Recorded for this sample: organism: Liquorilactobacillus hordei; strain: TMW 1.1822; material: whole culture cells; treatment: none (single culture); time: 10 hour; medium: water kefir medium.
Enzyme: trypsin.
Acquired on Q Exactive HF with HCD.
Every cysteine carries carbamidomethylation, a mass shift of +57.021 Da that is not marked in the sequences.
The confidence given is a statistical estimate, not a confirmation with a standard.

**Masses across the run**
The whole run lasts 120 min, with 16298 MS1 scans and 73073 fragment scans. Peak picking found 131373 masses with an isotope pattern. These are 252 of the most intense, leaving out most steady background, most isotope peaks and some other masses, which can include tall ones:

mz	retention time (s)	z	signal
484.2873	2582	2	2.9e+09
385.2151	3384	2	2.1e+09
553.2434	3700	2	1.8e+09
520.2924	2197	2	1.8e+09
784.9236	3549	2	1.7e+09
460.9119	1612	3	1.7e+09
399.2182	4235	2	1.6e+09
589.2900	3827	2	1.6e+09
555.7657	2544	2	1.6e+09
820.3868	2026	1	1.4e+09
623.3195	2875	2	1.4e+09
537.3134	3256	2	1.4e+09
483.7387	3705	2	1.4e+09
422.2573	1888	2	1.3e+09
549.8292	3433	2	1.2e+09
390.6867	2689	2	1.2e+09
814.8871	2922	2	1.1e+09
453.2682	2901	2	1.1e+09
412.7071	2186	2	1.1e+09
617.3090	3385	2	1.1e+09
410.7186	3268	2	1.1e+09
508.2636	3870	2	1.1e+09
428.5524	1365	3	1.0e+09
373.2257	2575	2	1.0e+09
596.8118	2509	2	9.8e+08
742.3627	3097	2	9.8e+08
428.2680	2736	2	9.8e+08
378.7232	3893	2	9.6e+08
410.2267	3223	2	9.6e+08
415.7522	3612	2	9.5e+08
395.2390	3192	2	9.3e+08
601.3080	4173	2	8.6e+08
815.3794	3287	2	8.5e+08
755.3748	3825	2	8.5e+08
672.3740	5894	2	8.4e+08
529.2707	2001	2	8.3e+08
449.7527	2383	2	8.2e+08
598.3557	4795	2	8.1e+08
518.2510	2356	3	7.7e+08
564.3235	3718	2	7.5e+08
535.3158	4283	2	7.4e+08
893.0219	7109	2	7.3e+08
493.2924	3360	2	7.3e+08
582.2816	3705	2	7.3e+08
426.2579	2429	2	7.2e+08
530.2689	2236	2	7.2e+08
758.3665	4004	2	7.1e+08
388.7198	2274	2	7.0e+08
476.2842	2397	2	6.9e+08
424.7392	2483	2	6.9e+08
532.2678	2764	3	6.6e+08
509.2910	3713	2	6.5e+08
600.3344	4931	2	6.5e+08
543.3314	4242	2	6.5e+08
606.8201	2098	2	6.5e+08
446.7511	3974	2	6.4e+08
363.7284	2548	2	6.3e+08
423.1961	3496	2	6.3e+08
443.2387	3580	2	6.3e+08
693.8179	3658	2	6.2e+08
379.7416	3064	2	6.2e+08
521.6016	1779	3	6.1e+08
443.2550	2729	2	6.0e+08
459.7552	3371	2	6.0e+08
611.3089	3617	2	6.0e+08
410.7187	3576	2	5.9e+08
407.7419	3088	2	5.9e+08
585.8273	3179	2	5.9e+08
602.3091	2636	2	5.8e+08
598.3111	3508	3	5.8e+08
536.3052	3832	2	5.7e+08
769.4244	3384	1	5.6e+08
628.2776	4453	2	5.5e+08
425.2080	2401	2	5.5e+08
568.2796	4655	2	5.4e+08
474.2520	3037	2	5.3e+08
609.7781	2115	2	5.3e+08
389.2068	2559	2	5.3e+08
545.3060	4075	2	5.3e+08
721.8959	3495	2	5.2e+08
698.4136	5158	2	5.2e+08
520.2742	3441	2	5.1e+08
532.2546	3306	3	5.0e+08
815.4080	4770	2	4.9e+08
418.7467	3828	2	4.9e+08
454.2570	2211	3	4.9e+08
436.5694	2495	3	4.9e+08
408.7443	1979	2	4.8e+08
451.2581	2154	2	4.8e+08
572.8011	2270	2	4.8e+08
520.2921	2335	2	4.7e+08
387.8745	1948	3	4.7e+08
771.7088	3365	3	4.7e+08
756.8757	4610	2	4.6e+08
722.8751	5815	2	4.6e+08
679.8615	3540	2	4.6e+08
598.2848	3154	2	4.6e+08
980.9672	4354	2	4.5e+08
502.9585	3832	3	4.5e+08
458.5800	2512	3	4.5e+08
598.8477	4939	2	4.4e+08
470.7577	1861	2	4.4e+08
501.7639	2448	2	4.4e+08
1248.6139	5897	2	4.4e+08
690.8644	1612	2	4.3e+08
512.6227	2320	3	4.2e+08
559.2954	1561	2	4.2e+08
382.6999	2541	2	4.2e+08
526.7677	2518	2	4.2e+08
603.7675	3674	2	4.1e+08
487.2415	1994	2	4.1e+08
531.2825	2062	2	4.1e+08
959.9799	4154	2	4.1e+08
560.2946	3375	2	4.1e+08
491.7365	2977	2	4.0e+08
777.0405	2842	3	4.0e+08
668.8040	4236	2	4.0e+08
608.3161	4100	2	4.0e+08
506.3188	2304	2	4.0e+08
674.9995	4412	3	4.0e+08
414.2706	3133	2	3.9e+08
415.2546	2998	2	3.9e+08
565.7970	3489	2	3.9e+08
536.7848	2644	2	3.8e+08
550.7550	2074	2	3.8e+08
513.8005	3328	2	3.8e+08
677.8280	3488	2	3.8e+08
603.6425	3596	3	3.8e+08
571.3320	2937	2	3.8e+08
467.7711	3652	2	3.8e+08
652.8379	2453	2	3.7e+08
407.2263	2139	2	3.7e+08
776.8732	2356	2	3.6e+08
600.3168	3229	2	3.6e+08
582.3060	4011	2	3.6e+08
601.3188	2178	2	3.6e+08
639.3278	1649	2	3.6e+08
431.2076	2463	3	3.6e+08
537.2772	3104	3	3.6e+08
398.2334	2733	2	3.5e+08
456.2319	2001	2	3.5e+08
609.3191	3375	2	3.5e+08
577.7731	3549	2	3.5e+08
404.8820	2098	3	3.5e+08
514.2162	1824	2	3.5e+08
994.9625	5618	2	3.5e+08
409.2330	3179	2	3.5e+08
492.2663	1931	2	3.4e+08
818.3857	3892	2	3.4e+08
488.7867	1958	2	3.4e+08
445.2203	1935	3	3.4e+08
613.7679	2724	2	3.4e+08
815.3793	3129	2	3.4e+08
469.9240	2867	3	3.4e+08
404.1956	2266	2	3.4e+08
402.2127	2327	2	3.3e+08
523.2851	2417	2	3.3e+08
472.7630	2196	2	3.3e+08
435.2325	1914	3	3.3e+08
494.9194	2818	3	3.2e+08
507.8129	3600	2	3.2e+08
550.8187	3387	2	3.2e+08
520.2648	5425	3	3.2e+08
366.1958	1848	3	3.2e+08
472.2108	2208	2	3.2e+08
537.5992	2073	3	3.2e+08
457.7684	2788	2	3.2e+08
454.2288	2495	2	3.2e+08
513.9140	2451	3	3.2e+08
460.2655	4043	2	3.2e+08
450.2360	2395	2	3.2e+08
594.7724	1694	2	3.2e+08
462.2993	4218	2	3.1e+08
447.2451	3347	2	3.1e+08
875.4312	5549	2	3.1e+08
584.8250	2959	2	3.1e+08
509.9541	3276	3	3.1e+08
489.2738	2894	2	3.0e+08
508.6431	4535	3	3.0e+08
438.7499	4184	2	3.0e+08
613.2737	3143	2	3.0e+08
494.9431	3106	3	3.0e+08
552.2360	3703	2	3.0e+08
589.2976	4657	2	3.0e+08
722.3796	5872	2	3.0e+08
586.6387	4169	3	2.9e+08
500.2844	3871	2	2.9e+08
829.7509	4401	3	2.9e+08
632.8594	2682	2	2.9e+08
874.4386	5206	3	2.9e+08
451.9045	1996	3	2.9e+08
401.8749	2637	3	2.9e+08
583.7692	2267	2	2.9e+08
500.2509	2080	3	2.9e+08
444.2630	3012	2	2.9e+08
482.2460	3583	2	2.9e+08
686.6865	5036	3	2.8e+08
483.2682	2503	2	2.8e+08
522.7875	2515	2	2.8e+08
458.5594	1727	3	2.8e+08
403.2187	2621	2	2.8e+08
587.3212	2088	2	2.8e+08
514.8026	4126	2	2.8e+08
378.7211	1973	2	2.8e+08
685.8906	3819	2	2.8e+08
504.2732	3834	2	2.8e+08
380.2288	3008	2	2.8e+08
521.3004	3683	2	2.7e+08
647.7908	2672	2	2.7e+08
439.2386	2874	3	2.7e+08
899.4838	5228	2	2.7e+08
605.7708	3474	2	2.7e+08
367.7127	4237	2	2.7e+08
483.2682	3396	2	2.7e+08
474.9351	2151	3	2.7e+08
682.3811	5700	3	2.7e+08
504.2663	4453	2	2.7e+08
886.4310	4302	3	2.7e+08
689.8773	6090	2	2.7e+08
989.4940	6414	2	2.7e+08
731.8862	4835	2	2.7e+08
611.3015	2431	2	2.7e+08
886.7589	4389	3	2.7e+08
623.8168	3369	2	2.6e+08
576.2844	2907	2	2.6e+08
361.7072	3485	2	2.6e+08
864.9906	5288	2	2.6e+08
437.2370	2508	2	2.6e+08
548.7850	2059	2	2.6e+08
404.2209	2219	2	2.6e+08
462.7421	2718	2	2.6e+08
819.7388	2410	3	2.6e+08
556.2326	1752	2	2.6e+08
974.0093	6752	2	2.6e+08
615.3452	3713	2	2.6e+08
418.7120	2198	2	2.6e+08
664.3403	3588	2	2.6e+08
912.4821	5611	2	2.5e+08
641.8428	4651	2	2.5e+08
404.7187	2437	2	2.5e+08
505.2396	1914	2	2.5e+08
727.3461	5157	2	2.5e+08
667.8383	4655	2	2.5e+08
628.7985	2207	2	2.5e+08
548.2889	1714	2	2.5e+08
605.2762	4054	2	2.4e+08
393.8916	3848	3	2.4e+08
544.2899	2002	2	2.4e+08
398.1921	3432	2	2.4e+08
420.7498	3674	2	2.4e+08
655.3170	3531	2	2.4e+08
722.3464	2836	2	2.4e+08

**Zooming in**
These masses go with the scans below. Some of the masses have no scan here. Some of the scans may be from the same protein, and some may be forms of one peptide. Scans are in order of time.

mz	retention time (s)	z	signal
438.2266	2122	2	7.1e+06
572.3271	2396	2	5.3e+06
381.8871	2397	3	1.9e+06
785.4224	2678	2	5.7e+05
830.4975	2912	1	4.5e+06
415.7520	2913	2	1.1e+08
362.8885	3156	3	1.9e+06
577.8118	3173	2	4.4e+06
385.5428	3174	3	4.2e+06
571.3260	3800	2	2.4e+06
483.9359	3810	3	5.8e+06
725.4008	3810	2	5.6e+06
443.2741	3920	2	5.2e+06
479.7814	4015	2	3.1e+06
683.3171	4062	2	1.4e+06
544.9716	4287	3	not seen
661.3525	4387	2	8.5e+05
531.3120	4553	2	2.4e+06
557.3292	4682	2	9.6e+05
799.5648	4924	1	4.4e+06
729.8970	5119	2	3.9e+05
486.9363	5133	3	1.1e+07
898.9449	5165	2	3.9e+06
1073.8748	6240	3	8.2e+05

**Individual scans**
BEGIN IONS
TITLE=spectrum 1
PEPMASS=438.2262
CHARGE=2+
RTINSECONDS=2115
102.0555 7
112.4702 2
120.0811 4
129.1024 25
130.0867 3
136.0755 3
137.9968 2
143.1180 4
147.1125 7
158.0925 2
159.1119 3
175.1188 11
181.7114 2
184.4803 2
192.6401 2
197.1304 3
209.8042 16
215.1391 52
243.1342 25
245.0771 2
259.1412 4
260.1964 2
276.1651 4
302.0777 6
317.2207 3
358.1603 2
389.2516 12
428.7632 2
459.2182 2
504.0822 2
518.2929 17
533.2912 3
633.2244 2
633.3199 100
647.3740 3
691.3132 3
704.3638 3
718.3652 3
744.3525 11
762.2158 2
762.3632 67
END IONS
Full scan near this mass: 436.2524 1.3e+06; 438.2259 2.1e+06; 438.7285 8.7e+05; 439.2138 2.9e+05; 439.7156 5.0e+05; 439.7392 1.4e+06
Annotated peaks:
  102.0555 imm(E)
  158.0925 y1-NH3
  175.1188 y1
  215.1391 a2
  243.1342 b2
  245.0771 internal-ED
  259.1412 y2-NH3
  276.1651 y2
  358.1603 b3
  389.2516 y3
  518.2929 y4
  633.3199 y5
  744.3525 y6-H2O
  762.3632 y6
Proposed peptide: IEDEITR
Match confidence: 99%

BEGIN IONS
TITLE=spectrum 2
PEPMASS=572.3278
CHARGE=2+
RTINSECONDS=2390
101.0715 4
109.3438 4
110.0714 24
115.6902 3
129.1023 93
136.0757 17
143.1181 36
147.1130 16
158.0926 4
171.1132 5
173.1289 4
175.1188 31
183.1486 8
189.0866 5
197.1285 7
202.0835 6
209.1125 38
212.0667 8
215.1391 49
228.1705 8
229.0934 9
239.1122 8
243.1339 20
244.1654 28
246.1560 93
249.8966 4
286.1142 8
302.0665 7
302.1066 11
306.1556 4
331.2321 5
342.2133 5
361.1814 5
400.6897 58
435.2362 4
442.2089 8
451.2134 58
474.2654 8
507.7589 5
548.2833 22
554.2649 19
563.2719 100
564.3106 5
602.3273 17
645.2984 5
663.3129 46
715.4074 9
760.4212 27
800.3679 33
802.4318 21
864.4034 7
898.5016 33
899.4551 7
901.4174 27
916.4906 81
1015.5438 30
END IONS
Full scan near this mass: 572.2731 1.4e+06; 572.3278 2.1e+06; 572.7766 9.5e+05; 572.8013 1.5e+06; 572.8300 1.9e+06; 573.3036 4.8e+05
Annotated peaks:
  101.0715 imm(Q)
  158.0926 y1-NH3
  175.1188 y1
  228.1705 b2
  246.1560 y2
  342.2133 b3
  361.1814 y3
  474.2654 y4
  602.3273 y5
  715.4074 y6
  802.4318 y7
  898.5016 b8
  899.4551 y8-NH3
  916.4906 y8
  1015.5438 y9
Proposed peptide: KVNSLQLDAR
Match confidence: 99%
Apparently also in the isolation window: ELTHDEIMR (2+), giving b2 243.1339, y4 548.2833, y5 663.3129, y6 800.3679, y7 901.4174

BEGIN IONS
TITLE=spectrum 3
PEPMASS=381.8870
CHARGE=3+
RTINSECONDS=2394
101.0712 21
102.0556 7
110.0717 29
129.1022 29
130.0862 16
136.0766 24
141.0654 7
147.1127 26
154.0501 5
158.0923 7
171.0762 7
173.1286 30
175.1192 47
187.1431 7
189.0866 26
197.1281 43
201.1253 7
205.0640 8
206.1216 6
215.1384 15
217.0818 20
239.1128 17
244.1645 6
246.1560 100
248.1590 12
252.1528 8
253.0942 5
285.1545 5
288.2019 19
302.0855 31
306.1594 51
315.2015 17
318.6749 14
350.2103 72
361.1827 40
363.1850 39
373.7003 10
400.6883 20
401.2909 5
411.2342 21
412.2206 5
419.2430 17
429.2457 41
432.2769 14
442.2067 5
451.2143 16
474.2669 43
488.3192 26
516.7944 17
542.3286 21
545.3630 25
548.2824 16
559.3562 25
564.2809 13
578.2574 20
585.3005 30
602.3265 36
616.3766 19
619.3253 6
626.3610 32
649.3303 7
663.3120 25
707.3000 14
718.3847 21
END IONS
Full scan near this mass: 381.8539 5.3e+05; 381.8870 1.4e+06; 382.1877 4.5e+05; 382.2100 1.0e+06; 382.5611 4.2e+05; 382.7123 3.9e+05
The same neutral mass as scan 2, in a different charge state and at about the same time. Shared peaks include scan 2's y1, y2, y3, y4 and y5.
Annotated peaks:
  101.0712 imm(Q)
  158.0923 y1-NH3
  175.1192 y1
  206.1216 b4-H2O++
  246.1560 y2
  361.1827 y3
  411.2342 b4-H2O
  412.2206 b4-NH3
  429.2457 b4
  474.2669 y4
  542.3286 b5
  585.3005 y5-NH3
  602.3265 y5
Proposed peptide: KVNSLQLDAR
Match confidence: 99%

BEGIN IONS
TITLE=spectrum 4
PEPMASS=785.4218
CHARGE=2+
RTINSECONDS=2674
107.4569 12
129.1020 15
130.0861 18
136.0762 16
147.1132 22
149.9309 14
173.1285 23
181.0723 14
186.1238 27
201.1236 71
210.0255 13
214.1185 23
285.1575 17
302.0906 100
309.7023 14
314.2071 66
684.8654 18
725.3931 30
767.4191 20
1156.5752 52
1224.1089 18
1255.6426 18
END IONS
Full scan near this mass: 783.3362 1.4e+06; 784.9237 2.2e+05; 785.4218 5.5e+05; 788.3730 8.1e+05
Annotated peaks: none made
Proposed peptide: not identified

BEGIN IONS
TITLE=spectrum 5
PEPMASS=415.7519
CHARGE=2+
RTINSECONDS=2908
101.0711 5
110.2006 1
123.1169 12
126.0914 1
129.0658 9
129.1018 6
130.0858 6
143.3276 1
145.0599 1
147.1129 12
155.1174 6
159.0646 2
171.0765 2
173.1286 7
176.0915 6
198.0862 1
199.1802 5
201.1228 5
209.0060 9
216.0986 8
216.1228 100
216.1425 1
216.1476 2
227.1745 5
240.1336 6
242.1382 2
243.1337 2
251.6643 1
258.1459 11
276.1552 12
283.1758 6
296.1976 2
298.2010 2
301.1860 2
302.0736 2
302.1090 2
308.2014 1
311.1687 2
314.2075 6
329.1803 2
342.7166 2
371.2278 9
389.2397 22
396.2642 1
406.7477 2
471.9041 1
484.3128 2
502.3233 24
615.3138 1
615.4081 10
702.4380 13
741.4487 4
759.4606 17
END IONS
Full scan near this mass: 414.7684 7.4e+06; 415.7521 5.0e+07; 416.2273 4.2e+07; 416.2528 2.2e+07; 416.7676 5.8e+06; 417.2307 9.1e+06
Annotated peaks:
  101.0711 a2
  129.0658 b2
  129.1018 y1-H2O
  130.0858 y1-NH3
  145.0599 internal-GS
  147.1129 y1
  173.1286 internal-SL-CO
  198.0862 b3-H2O
  199.1802 internal-LI-CO
  201.1228 internal-SL
  216.0986 b3
  227.1745 internal-LI
  243.1337 internal-IE
  251.6643 y4++
  258.1459 y2-H2O
  276.1552 y2
  296.1976 internal-SLI-H2O
  301.1860 a4
  311.1687 b4-H2O
  314.2075 internal-SLI
  329.1803 b4
  342.7166 y6-H2O++
  371.2278 y3-H2O
  389.2397 y3
  406.7477 precursor-H2O++
  484.3128 y4-H2O
  502.3233 y4
  615.4081 y5
  702.4380 y6
  741.4487 y7-H2O
  759.4606 y7
Proposed peptide: AGSLIIEK
Match confidence: 99%

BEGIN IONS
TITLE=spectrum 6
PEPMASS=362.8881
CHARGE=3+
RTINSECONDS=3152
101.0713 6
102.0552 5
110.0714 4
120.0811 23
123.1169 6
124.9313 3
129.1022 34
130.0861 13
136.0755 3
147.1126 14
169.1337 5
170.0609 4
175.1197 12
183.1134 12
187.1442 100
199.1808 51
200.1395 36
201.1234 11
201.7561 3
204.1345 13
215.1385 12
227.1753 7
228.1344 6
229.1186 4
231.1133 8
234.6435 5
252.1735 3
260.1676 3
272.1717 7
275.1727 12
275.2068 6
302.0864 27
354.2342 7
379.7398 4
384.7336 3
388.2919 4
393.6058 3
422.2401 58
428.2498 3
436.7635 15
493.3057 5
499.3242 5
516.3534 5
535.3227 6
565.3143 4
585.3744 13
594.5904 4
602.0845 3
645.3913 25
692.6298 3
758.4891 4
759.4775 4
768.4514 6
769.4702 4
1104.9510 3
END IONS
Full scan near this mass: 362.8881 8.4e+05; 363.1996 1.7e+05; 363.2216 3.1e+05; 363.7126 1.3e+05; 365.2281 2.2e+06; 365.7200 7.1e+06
Annotated peaks:
  101.0713 imm(Q)
  102.0552 imm(E)
  129.1022 y1-H2O
  130.0861 y1-NH3
  147.1126 y1
  187.1442 a2
  215.1385 b2
  275.2068 y2
  379.7398 y6++
  388.2919 y3
  428.2498 y7-NH3++
  436.7635 y7++
  493.3057 y8++
  499.3242 y4-NH3
  516.3534 y4
  645.3913 y5
Proposed peptide: TLNLEQLKK
Match confidence: 99%

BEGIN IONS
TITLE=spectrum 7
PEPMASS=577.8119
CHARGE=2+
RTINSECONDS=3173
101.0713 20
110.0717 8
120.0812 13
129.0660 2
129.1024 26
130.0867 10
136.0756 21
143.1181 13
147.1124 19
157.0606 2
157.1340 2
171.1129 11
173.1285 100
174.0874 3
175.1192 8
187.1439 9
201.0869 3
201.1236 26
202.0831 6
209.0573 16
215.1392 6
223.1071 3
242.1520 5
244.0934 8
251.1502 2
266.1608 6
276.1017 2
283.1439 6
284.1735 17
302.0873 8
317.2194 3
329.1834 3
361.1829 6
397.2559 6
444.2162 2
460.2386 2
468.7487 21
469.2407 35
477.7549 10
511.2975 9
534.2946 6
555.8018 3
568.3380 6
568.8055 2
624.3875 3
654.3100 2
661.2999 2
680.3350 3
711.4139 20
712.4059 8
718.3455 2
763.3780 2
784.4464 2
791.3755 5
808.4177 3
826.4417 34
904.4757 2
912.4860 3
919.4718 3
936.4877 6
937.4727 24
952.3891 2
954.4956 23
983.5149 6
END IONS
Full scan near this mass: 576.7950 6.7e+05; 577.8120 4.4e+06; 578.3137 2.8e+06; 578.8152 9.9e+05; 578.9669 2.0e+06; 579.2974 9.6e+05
Annotated peaks:
  101.0713 imm(Q)
  110.0717 imm(H)
  129.1024 y1-H2O
  130.0867 y1-NH3
  147.1124 y1
  173.1285 a2
  201.1236 b2
  242.1520 internal-LQ
  244.0934 internal-QD
  251.1502 internal-LH
  266.1608 y2-H2O
  284.1735 y2
  329.1834 b3
  397.2559 y3
  444.2162 b4
  468.7487 y8-H2O++
  469.2407 y8-NH3++
  477.7549 y8++
  511.2975 y4
  534.2946 y9++
  568.8055 precursor-H2O++
  624.3875 y5
  711.4139 y6
  826.4417 y7
  936.4877 y8-H2O
  937.4727 y8-NH3
  954.4956 y8
Proposed peptide: SLQDSLNLHK
Match confidence: 99%

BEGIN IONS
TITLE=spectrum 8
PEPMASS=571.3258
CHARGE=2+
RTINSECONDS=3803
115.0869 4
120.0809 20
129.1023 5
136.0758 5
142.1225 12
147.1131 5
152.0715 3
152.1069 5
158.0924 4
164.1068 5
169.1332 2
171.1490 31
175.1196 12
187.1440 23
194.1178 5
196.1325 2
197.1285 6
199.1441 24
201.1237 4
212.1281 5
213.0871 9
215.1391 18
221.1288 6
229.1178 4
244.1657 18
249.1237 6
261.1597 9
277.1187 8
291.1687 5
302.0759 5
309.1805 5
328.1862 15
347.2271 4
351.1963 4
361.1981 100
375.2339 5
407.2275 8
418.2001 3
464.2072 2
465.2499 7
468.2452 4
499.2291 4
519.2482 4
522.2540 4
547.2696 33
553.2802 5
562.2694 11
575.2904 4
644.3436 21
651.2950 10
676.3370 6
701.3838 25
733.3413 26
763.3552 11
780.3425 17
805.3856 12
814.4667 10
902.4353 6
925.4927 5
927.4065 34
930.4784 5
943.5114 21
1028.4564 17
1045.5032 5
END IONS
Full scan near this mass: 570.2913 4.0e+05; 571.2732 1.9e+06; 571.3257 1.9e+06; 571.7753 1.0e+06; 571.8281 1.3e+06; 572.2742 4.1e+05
Annotated peaks:
  129.1023 y1-H2O
  147.1131 y1
  171.1490 a2
  199.1441 b2
  328.1862 b3
  347.2271 y3
  351.1963 y7++
  701.3838 y7
  814.4667 y8
  925.4927 y9-H2O
  943.5114 y9
Proposed peptide: VVEIGPEAISK
Match confidence: 99%
Apparently also in the isolation window: LTFEEDYPK (2+), giving b2 215.1391, y2 244.1657, y3 407.2275, y4 522.2540, y5 651.2950, y6 780.3425, y7 927.4065, y8 1028.4564

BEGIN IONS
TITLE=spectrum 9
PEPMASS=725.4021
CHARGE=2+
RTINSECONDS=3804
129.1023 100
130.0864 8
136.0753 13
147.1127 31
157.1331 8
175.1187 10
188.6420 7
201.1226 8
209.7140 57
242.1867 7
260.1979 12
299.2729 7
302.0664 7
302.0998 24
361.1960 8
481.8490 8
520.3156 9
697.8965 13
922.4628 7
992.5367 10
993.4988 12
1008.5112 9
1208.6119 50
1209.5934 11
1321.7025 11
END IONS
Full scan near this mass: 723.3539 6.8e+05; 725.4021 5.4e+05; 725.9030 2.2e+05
Annotated peaks:
  129.1023 y1-H2O
  130.0864 y1-NH3
  136.0753 imm(Y)
  147.1127 y1
  242.1867 b2
  260.1979 y2
  1008.5112 y8
  1208.6119 y10
  1321.7025 y11
Proposed peptide: KISIDNQVYEIK
Match confidence: 90%

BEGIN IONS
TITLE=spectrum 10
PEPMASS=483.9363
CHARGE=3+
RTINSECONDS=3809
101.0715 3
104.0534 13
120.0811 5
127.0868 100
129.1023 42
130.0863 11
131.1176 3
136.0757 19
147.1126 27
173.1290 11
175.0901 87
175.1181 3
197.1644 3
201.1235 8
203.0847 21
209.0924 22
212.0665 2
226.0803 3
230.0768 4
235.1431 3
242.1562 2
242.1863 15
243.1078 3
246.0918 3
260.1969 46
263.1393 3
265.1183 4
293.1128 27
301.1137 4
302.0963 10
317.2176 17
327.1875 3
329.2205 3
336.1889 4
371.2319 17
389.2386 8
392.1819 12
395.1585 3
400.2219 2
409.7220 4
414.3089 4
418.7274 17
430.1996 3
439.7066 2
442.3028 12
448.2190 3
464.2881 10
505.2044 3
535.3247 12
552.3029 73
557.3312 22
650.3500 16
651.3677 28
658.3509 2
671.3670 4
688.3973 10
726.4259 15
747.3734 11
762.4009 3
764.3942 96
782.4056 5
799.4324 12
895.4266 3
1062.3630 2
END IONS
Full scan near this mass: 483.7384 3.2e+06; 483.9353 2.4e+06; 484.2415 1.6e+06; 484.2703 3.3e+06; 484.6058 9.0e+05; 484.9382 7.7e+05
The same neutral mass as scan 9, in a different charge state and at about the same time. Shared peaks include that scan's b2, y1 and y2.
Annotated peaks:
  101.0715 imm(Q)
  129.1023 y1-H2O
  130.0863 y1-NH3
  136.0757 imm(Y)
  147.1126 y1
  242.1863 b2
  260.1969 y2
  327.1875 b6-H2O++
  329.2205 b3
  336.1889 b6++
  371.2319 y3-H2O
  389.2386 y3
  392.1819 internal-VYE
  400.2219 b7++
  414.3089 a4
  442.3028 b4
  552.3029 y4
  557.3312 b5
  651.3677 y5
  671.3670 b6
  762.4009 y6-NH3
  782.4056 b7-NH3
  799.4324 b7
Proposed peptide: KISIDNQVYEIK
Match confidence: 99%
Apparently also in the isolation window: AMNDAFGIK (2+), giving b2 203.0847, y3 317.2176, y4 464.2881, y5 535.3247, y6 650.3500, y7 764.3942

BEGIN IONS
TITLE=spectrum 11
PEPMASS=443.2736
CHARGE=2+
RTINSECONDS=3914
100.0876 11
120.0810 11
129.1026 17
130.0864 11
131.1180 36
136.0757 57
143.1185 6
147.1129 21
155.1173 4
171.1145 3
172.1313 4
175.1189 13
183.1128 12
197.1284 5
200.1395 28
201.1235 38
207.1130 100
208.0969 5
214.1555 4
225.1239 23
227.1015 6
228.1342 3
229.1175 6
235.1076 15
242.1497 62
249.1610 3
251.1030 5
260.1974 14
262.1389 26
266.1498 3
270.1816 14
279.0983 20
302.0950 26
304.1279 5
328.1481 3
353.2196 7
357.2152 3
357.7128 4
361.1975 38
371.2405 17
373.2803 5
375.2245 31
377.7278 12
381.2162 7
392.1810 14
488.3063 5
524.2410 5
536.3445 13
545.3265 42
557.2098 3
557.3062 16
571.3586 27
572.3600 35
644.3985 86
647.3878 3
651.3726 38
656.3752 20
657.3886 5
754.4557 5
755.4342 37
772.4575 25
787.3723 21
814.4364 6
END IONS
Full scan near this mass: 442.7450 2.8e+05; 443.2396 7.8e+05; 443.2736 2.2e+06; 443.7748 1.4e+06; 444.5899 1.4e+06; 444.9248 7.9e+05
Annotated peaks:
  129.1026 y1-H2O
  130.0864 y1-NH3
  147.1129 y1
  214.1555 a2
  225.1239 b2-NH3
  242.1497 b2
  262.1389 y2
  270.1816 internal-VGI
  357.2152 y3-H2O
  375.2245 y3
  377.7278 y7-H2O++
  381.2162 b4-NH3
  488.3063 y4
  545.3265 y5
  644.3985 y6
  755.4342 y7-NH3
  772.4575 y7
Proposed peptide: IQVGILDK
Match confidence: 99%

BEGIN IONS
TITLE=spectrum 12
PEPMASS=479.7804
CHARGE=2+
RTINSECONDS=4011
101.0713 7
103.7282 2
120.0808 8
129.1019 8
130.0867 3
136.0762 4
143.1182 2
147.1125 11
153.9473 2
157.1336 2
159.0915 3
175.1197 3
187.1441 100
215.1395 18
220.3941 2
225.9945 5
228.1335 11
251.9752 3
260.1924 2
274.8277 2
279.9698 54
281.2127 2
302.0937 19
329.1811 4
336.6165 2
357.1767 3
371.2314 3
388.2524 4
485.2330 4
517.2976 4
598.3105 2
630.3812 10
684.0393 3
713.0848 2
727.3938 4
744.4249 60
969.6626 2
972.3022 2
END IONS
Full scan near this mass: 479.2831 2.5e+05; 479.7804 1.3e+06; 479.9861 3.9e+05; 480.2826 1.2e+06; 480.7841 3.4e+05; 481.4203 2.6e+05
Against scan 6, this peptide measures about 128.10 Da lighter. The peaks in common include that scan's b2 and y1. Shifted by that mass: scan 6's y4 to 388.2524 (y3 here), y5 to 517.2976 (y4 here).
Annotated peaks:
  101.0713 imm(Q)
  129.1019 y1-H2O
  130.0867 y1-NH3
  147.1125 y1
  187.1441 a2
  215.1395 b2
  228.1335 internal-LN
  329.1811 b3
  357.1767 internal-NLE
  371.2314 y3-NH3
  388.2524 y3
  485.2330 internal-NLEQ
  517.2976 y4
  630.3812 y5
  727.3938 y6-NH3
  744.4249 y6
Proposed peptide: TLNLEQLK
Match confidence: 99%

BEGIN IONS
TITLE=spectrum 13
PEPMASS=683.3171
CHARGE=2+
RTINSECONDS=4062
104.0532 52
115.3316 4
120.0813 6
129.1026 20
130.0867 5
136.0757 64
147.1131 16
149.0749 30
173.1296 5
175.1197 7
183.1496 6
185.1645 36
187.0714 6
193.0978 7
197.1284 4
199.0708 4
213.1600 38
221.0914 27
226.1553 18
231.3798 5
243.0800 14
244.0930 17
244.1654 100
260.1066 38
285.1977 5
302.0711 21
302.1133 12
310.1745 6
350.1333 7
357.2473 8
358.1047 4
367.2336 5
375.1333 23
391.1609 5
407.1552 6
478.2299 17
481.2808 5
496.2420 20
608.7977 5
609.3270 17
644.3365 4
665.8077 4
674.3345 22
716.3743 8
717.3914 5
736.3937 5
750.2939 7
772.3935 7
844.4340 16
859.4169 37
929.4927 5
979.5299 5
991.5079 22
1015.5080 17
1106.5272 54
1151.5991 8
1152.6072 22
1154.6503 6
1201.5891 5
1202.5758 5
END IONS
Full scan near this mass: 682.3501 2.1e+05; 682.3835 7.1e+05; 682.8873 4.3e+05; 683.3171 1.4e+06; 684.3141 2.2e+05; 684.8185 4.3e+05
Annotated peaks:
  104.0532 imm(M)
  120.0813 imm(F)
  129.1026 y1-H2O
  130.0867 y1-NH3
  147.1131 y1
  226.1553 y2-H2O
  243.0800 b2-NH3
  244.1654 y2
  260.1066 b2
  357.2473 y3
  358.1047 b3-NH3
  375.1333 b3
  391.1609 internal-QDF
  608.7977 y10-H2O++
  716.3743 y6
  844.4340 y7
  991.5079 y8
  1106.5272 y9
Proposed peptide: MQDFQNNMLPK
Match confidence: 99%
Apparently also in the isolation window: YGEGVSYLGEYK (2+), giving b2 221.0914, y2 310.1745, b3 350.1333, b4 407.1552, y4 496.2420, y5 609.3270, y7 859.4169, y9 1015.5080

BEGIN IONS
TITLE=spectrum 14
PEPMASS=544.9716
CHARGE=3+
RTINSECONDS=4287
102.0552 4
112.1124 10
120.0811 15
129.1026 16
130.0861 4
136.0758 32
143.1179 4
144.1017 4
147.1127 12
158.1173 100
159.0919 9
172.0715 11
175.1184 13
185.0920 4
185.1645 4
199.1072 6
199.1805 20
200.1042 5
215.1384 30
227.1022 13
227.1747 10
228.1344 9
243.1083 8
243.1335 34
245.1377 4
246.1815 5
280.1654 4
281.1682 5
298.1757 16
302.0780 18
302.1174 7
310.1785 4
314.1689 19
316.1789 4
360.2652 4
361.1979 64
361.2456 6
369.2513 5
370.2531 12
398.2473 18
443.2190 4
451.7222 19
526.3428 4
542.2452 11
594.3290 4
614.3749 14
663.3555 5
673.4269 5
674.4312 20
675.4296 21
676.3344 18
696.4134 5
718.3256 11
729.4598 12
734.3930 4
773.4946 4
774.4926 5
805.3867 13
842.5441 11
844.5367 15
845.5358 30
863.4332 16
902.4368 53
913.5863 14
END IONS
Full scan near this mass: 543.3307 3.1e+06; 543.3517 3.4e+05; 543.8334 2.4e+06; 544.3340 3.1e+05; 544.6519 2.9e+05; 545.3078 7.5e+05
Annotated peaks:
  129.1026 y1-H2O
  130.0861 y1-NH3
  136.0758 imm(Y)
  147.1127 y1
  172.0715 b2
  243.1083 b3
  614.3749 y11++
  729.4598 y6
  842.5441 y7
  913.5863 y8
Proposed peptide: NGAYSNLAINQVLKK
Match confidence: 90%

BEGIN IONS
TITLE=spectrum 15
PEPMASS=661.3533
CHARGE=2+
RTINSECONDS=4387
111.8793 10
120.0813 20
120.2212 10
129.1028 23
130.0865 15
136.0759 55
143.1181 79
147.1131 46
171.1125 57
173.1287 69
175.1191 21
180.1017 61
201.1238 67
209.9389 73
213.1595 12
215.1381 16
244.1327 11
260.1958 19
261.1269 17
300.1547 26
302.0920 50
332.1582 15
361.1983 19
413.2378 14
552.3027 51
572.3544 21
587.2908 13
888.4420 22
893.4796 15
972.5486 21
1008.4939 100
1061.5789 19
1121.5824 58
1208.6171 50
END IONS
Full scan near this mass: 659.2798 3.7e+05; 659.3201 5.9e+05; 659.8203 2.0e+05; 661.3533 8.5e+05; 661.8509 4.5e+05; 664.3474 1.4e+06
Compared with scan 10, this peptide measures about 128.10 Da lighter. Shared peaks include scan 10's y1, y2 and y4. Moved by the same mass: that scan's b3 to 201.1238 (b2 here).
Annotated peaks:
  129.1028 y1-H2O
  130.0865 y1-NH3
  136.0759 imm(Y)
  147.1131 y1
  173.1287 a2
  201.1238 b2
  260.1958 y2
  552.3027 y4
  893.4796 y7
  1008.4939 y8
  1121.5824 y9
  1208.6171 y10
Proposed peptide: ISIDNQVYEIK
Match confidence: 99%

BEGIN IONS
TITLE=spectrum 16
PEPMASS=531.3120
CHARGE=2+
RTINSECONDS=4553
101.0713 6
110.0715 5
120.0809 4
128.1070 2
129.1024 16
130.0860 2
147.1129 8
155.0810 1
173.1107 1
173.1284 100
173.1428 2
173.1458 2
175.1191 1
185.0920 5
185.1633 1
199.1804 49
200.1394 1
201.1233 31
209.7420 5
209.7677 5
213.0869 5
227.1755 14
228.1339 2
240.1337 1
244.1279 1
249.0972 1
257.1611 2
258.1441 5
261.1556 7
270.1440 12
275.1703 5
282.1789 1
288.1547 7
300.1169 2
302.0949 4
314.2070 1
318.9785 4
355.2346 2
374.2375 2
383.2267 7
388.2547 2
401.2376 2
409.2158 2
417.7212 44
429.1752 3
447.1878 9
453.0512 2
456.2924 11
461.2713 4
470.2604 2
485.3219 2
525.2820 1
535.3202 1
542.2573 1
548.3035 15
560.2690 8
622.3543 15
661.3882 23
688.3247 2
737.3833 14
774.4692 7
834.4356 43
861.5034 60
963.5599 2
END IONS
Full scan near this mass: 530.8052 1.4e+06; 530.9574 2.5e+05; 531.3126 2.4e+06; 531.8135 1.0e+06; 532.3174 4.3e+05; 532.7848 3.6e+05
Annotated peaks:
  129.1024 y1-H2O
  130.0860 y1-NH3
  147.1129 y1
  173.1284 a2
  200.1394 internal-LN-CO
  201.1233 b2
  228.1339 internal-LN
  244.1279 y2-NH3
  261.1556 y2
  270.1440 b3-H2O
  288.1547 b3
  314.2070 internal-SIL
  374.2375 y3
  383.2267 b4-H2O
  401.2376 b4
  461.2713 y4
  548.3035 y5
  661.3882 y6
  774.4692 y7
  861.5034 y8
Proposed peptide: TVSILSSLNK
Match confidence: 99%
Apparently also in the isolation window: LLPDSFIQK (2+), giving b2 227.1755, y2 275.1703, y3 388.2547, y4 535.3202, y5 622.3543, y6 737.3833, y7 834.4356

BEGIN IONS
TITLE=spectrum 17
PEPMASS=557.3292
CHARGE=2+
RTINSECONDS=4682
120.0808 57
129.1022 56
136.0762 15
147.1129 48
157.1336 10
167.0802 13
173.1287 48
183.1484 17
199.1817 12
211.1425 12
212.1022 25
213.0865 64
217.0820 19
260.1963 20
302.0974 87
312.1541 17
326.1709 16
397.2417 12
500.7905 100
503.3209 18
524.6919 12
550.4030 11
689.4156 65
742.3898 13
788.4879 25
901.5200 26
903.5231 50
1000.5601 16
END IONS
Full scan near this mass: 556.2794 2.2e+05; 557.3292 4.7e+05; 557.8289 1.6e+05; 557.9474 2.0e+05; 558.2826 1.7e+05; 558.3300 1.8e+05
Annotated peaks:
  129.1022 y1-H2O
  147.1129 y1
  183.1484 a2
  211.1425 b2
  213.0865 internal-PD
  260.1963 y2
  312.1541 internal-PDV
  326.1709 b3
  500.7905 y10++
  503.3209 y5
  689.4156 y7
  788.4879 y8
  903.5231 y9
  1000.5601 y10
Proposed peptide: LPDVSVGSVIK
Match confidence: 99%

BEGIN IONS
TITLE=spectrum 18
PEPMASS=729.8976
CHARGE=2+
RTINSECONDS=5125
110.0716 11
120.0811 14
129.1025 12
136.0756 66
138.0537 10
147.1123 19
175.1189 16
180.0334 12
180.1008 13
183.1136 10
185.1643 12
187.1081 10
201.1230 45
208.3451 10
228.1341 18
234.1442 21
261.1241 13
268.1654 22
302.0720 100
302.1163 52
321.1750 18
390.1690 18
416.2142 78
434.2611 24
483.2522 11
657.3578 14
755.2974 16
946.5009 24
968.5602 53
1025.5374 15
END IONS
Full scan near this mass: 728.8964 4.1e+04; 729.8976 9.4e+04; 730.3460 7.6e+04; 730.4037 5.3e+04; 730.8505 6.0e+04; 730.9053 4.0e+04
Annotated peaks:
  110.0716 imm(H)
  120.0811 imm(F)
  129.1025 y1-H2O
  147.1123 y1
  187.1081 b2
  234.1442 y2
  268.1654 b3-H2O
  321.1750 y3
  434.2611 y4
  946.5009 y8
  1025.5374 b9
Proposed peptide: VSVVQHFIDLSSK
Match confidence: 99%

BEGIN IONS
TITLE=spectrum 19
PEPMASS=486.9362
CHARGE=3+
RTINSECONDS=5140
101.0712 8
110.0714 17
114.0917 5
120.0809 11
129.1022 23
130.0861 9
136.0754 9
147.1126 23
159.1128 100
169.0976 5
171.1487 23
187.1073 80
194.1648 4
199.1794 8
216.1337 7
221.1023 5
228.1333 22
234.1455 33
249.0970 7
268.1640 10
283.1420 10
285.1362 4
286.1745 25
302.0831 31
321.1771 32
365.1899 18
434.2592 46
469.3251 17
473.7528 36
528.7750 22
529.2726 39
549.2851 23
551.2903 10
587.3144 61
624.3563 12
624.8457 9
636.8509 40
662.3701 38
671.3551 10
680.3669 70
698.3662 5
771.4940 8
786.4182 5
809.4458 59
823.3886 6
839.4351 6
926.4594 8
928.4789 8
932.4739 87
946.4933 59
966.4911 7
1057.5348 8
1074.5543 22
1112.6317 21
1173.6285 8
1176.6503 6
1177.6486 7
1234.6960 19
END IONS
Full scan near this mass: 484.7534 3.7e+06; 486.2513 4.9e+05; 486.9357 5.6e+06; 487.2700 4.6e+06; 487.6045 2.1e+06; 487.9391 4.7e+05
The same neutral mass as scan 18, at another charge and at about the same time. The peaks in common include scan 18's b2, y1, y2, y3, y4 and y8.
Annotated peaks:
  101.0712 imm(Q)
  110.0714 imm(H)
  120.0809 imm(F)
  129.1022 y1-H2O
  130.0861 y1-NH3
  147.1126 y1
  159.1128 a2
  169.0976 b2-H2O
  187.1073 b2
  216.1337 y2-H2O
  228.1333 internal-VQ
  234.1455 y2
  268.1640 b3-H2O
  285.1362 internal-HF
  286.1745 b3
  321.1771 y3
  365.1899 internal-VQH
  434.2592 y4
  473.7528 y8++
  528.7750 y9-H2O++
  529.2726 y9-NH3++
  549.2851 y5
  587.3144 y10++
  636.8509 y11++
  662.3701 y6
  671.3551 y12-H2O++
  680.3669 y12++
  809.4458 y7
  928.4789 y8-H2O
  946.4933 y8
  1057.5348 y9-NH3
  1074.5543 y9
  1173.6285 y10
Proposed peptide: VSVVQHFIDLSSK
Match confidence: 99%

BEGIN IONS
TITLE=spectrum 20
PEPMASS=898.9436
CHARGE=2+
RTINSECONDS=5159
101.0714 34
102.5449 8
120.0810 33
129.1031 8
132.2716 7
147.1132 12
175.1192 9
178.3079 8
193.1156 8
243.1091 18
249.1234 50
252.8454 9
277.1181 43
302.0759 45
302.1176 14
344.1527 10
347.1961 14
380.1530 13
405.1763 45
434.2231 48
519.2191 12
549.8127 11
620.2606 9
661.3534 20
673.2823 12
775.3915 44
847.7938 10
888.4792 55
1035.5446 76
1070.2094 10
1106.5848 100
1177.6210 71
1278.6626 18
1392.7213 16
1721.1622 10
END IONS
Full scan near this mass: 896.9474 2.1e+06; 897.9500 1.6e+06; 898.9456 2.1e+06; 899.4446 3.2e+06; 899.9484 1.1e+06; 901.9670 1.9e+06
Annotated peaks:
  101.0714 imm(Q)
  120.0810 imm(F)
  129.1031 y1-H2O
  147.1132 y1
  243.1091 internal-QN
  249.1234 a2
  277.1181 b2
  347.1961 y3
  405.1763 b3
  434.2231 y4
  519.2191 b4
  620.2606 b5
  661.3534 y6
  673.2823 b6-H2O
  775.3915 y7
  888.4792 y8
  1035.5446 y9
  1106.5848 y10
  1177.6210 y11
  1278.6626 y12
  1392.7213 y13
Proposed peptide: FEQNTAAFLNNLSAEK
Match confidence: 99%

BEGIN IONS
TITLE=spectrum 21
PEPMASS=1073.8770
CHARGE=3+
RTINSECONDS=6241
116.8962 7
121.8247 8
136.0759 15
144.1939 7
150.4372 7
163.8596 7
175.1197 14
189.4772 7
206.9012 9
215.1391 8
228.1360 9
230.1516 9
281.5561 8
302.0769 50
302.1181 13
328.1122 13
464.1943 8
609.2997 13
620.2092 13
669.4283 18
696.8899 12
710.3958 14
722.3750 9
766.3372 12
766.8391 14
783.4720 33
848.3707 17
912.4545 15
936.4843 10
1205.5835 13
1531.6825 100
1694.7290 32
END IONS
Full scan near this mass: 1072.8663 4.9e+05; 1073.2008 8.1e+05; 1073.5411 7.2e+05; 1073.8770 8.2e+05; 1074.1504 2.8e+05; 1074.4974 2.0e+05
Annotated peaks:
  136.0759 imm(Y)
  175.1197 y1
  215.1391 internal-LT
  228.1360 internal-LN
  230.1516 b2
  328.1122 internal-PDD
  669.4283 b6
  710.3958 y6
  766.3372 y13++
  766.8391 y13++ M+1
  783.4720 b7
  912.4545 y8
  1531.6825 y13
  1694.7290 y14
Proposed peptide: TKLNLVNPNNSLTIYPDDYESDGFFIAR as its M+3 isotope
Match confidence: 80%
Lower-ranked matches: none of these (20%)

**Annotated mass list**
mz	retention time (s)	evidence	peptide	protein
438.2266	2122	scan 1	IEDEITR	16S rRNA (cytosine(967)-C(5))-methyltransferase (A0A3Q8C9R7)
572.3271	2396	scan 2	KVNSLQLDAR	16S rRNA (cytosine(967)-C(5))-methyltransferase (A0A3Q8C9R7)
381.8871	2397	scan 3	KVNSLQLDAR	16S rRNA (cytosine(967)-C(5))-methyltransferase (A0A3Q8C9R7)
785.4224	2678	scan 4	unlabelled	-
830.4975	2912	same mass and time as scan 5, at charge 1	AGSLIIEK	16S rRNA (cytosine(967)-C(5))-methyltransferase (A0A3Q8C9R7)
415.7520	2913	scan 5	AGSLIIEK	16S rRNA (cytosine(967)-C(5))-methyltransferase (A0A3Q8C9R7)
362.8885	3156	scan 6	TLNLEQLKK	Farnesyl diphosphate synthase (A0A3Q8CXN4)
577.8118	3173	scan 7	SLQDSLNLHK	16S rRNA (cytosine(967)-C(5))-methyltransferase (A0A3Q8C9R7)
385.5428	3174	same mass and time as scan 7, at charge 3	SLQDSLNLHK	16S rRNA (cytosine(967)-C(5))-methyltransferase (A0A3Q8C9R7)
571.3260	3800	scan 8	VVEIGPEAISK	PTS glucose transporter subunit IIA (A0A3S6QMW2)
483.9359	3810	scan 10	KISIDNQVYEIK	PTS glucose transporter subunit IIA (A0A3S6QMW2)
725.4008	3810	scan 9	KISIDNQVYEIK	PTS glucose transporter subunit IIA (A0A3S6QMW2)
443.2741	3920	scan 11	IQVGILDK	16S rRNA (cytosine(967)-C(5))-methyltransferase (A0A3Q8C9R7)
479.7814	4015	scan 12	TLNLEQLK	Farnesyl diphosphate synthase (A0A3Q8CXN4)
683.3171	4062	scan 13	MQDFQNNMLPK	Farnesyl diphosphate synthase (A0A3Q8CXN4)
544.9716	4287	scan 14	NGAYSNLAINQVLKK	16S rRNA (cytosine(967)-C(5))-methyltransferase (A0A3Q8C9R7)
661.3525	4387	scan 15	ISIDNQVYEIK	PTS glucose transporter subunit IIA (A0A3S6QMW2)
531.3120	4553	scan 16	TVSILSSLNK	16S rRNA (cytosine(967)-C(5))-methyltransferase (A0A3Q8C9R7)
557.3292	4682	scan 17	LPDVSVGSVIK	PTS glucose transporter subunit IIA (A0A3S6QMW2)
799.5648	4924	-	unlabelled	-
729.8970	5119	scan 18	VSVVQHFIDLSSK	PTS glucose transporter subunit IIA (A0A3S6QMW2)
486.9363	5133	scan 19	VSVVQHFIDLSSK	PTS glucose transporter subunit IIA (A0A3S6QMW2)
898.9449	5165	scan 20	FEQNTAAFLNNLSAEK	Farnesyl diphosphate synthase (A0A3Q8CXN4)
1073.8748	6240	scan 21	TKLNLVNPNNSLTIYPDDYESDGFFIAR as its M+3 isotope (uncertain)	16S rRNA (cytosine(967)-C(5))-methyltransferase (A0A3Q8C9R7), if the peptide is right

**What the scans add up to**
- Scans 1, 2, 3, 5, 7, 11, 14 and 16: 7 peptides of 16S rRNA (cytosine(967)-C(5))-methyltransferase (BSQ49_07650, A0A3Q8C9R7, Liquorilactobacillus hordei). These scans cover residues 22-36, 138-144, 168-177, 213-220, 304-313 and 350-367 of its 443 residues. Scan 21 may belong here too.
- Scans 6, 12, 13 and 20: 4 peptides of Farnesyl diphosphate synthase (BSQ49_06815, A0A3Q8CXN4, Liquorilactobacillus hordei). These scans cover residues 5-31 and 167-175 of its 295 residues.
- Scans 8, 9, 10, 15, 17, 18 and 19: 5 peptides of PTS glucose transporter subunit IIA (BSQ49_03310, A0A3S6QMW2, Liquorilactobacillus hordei). These scans cover residues 6-16, 35-47, 56-67 and 106-116 of its 118 residues.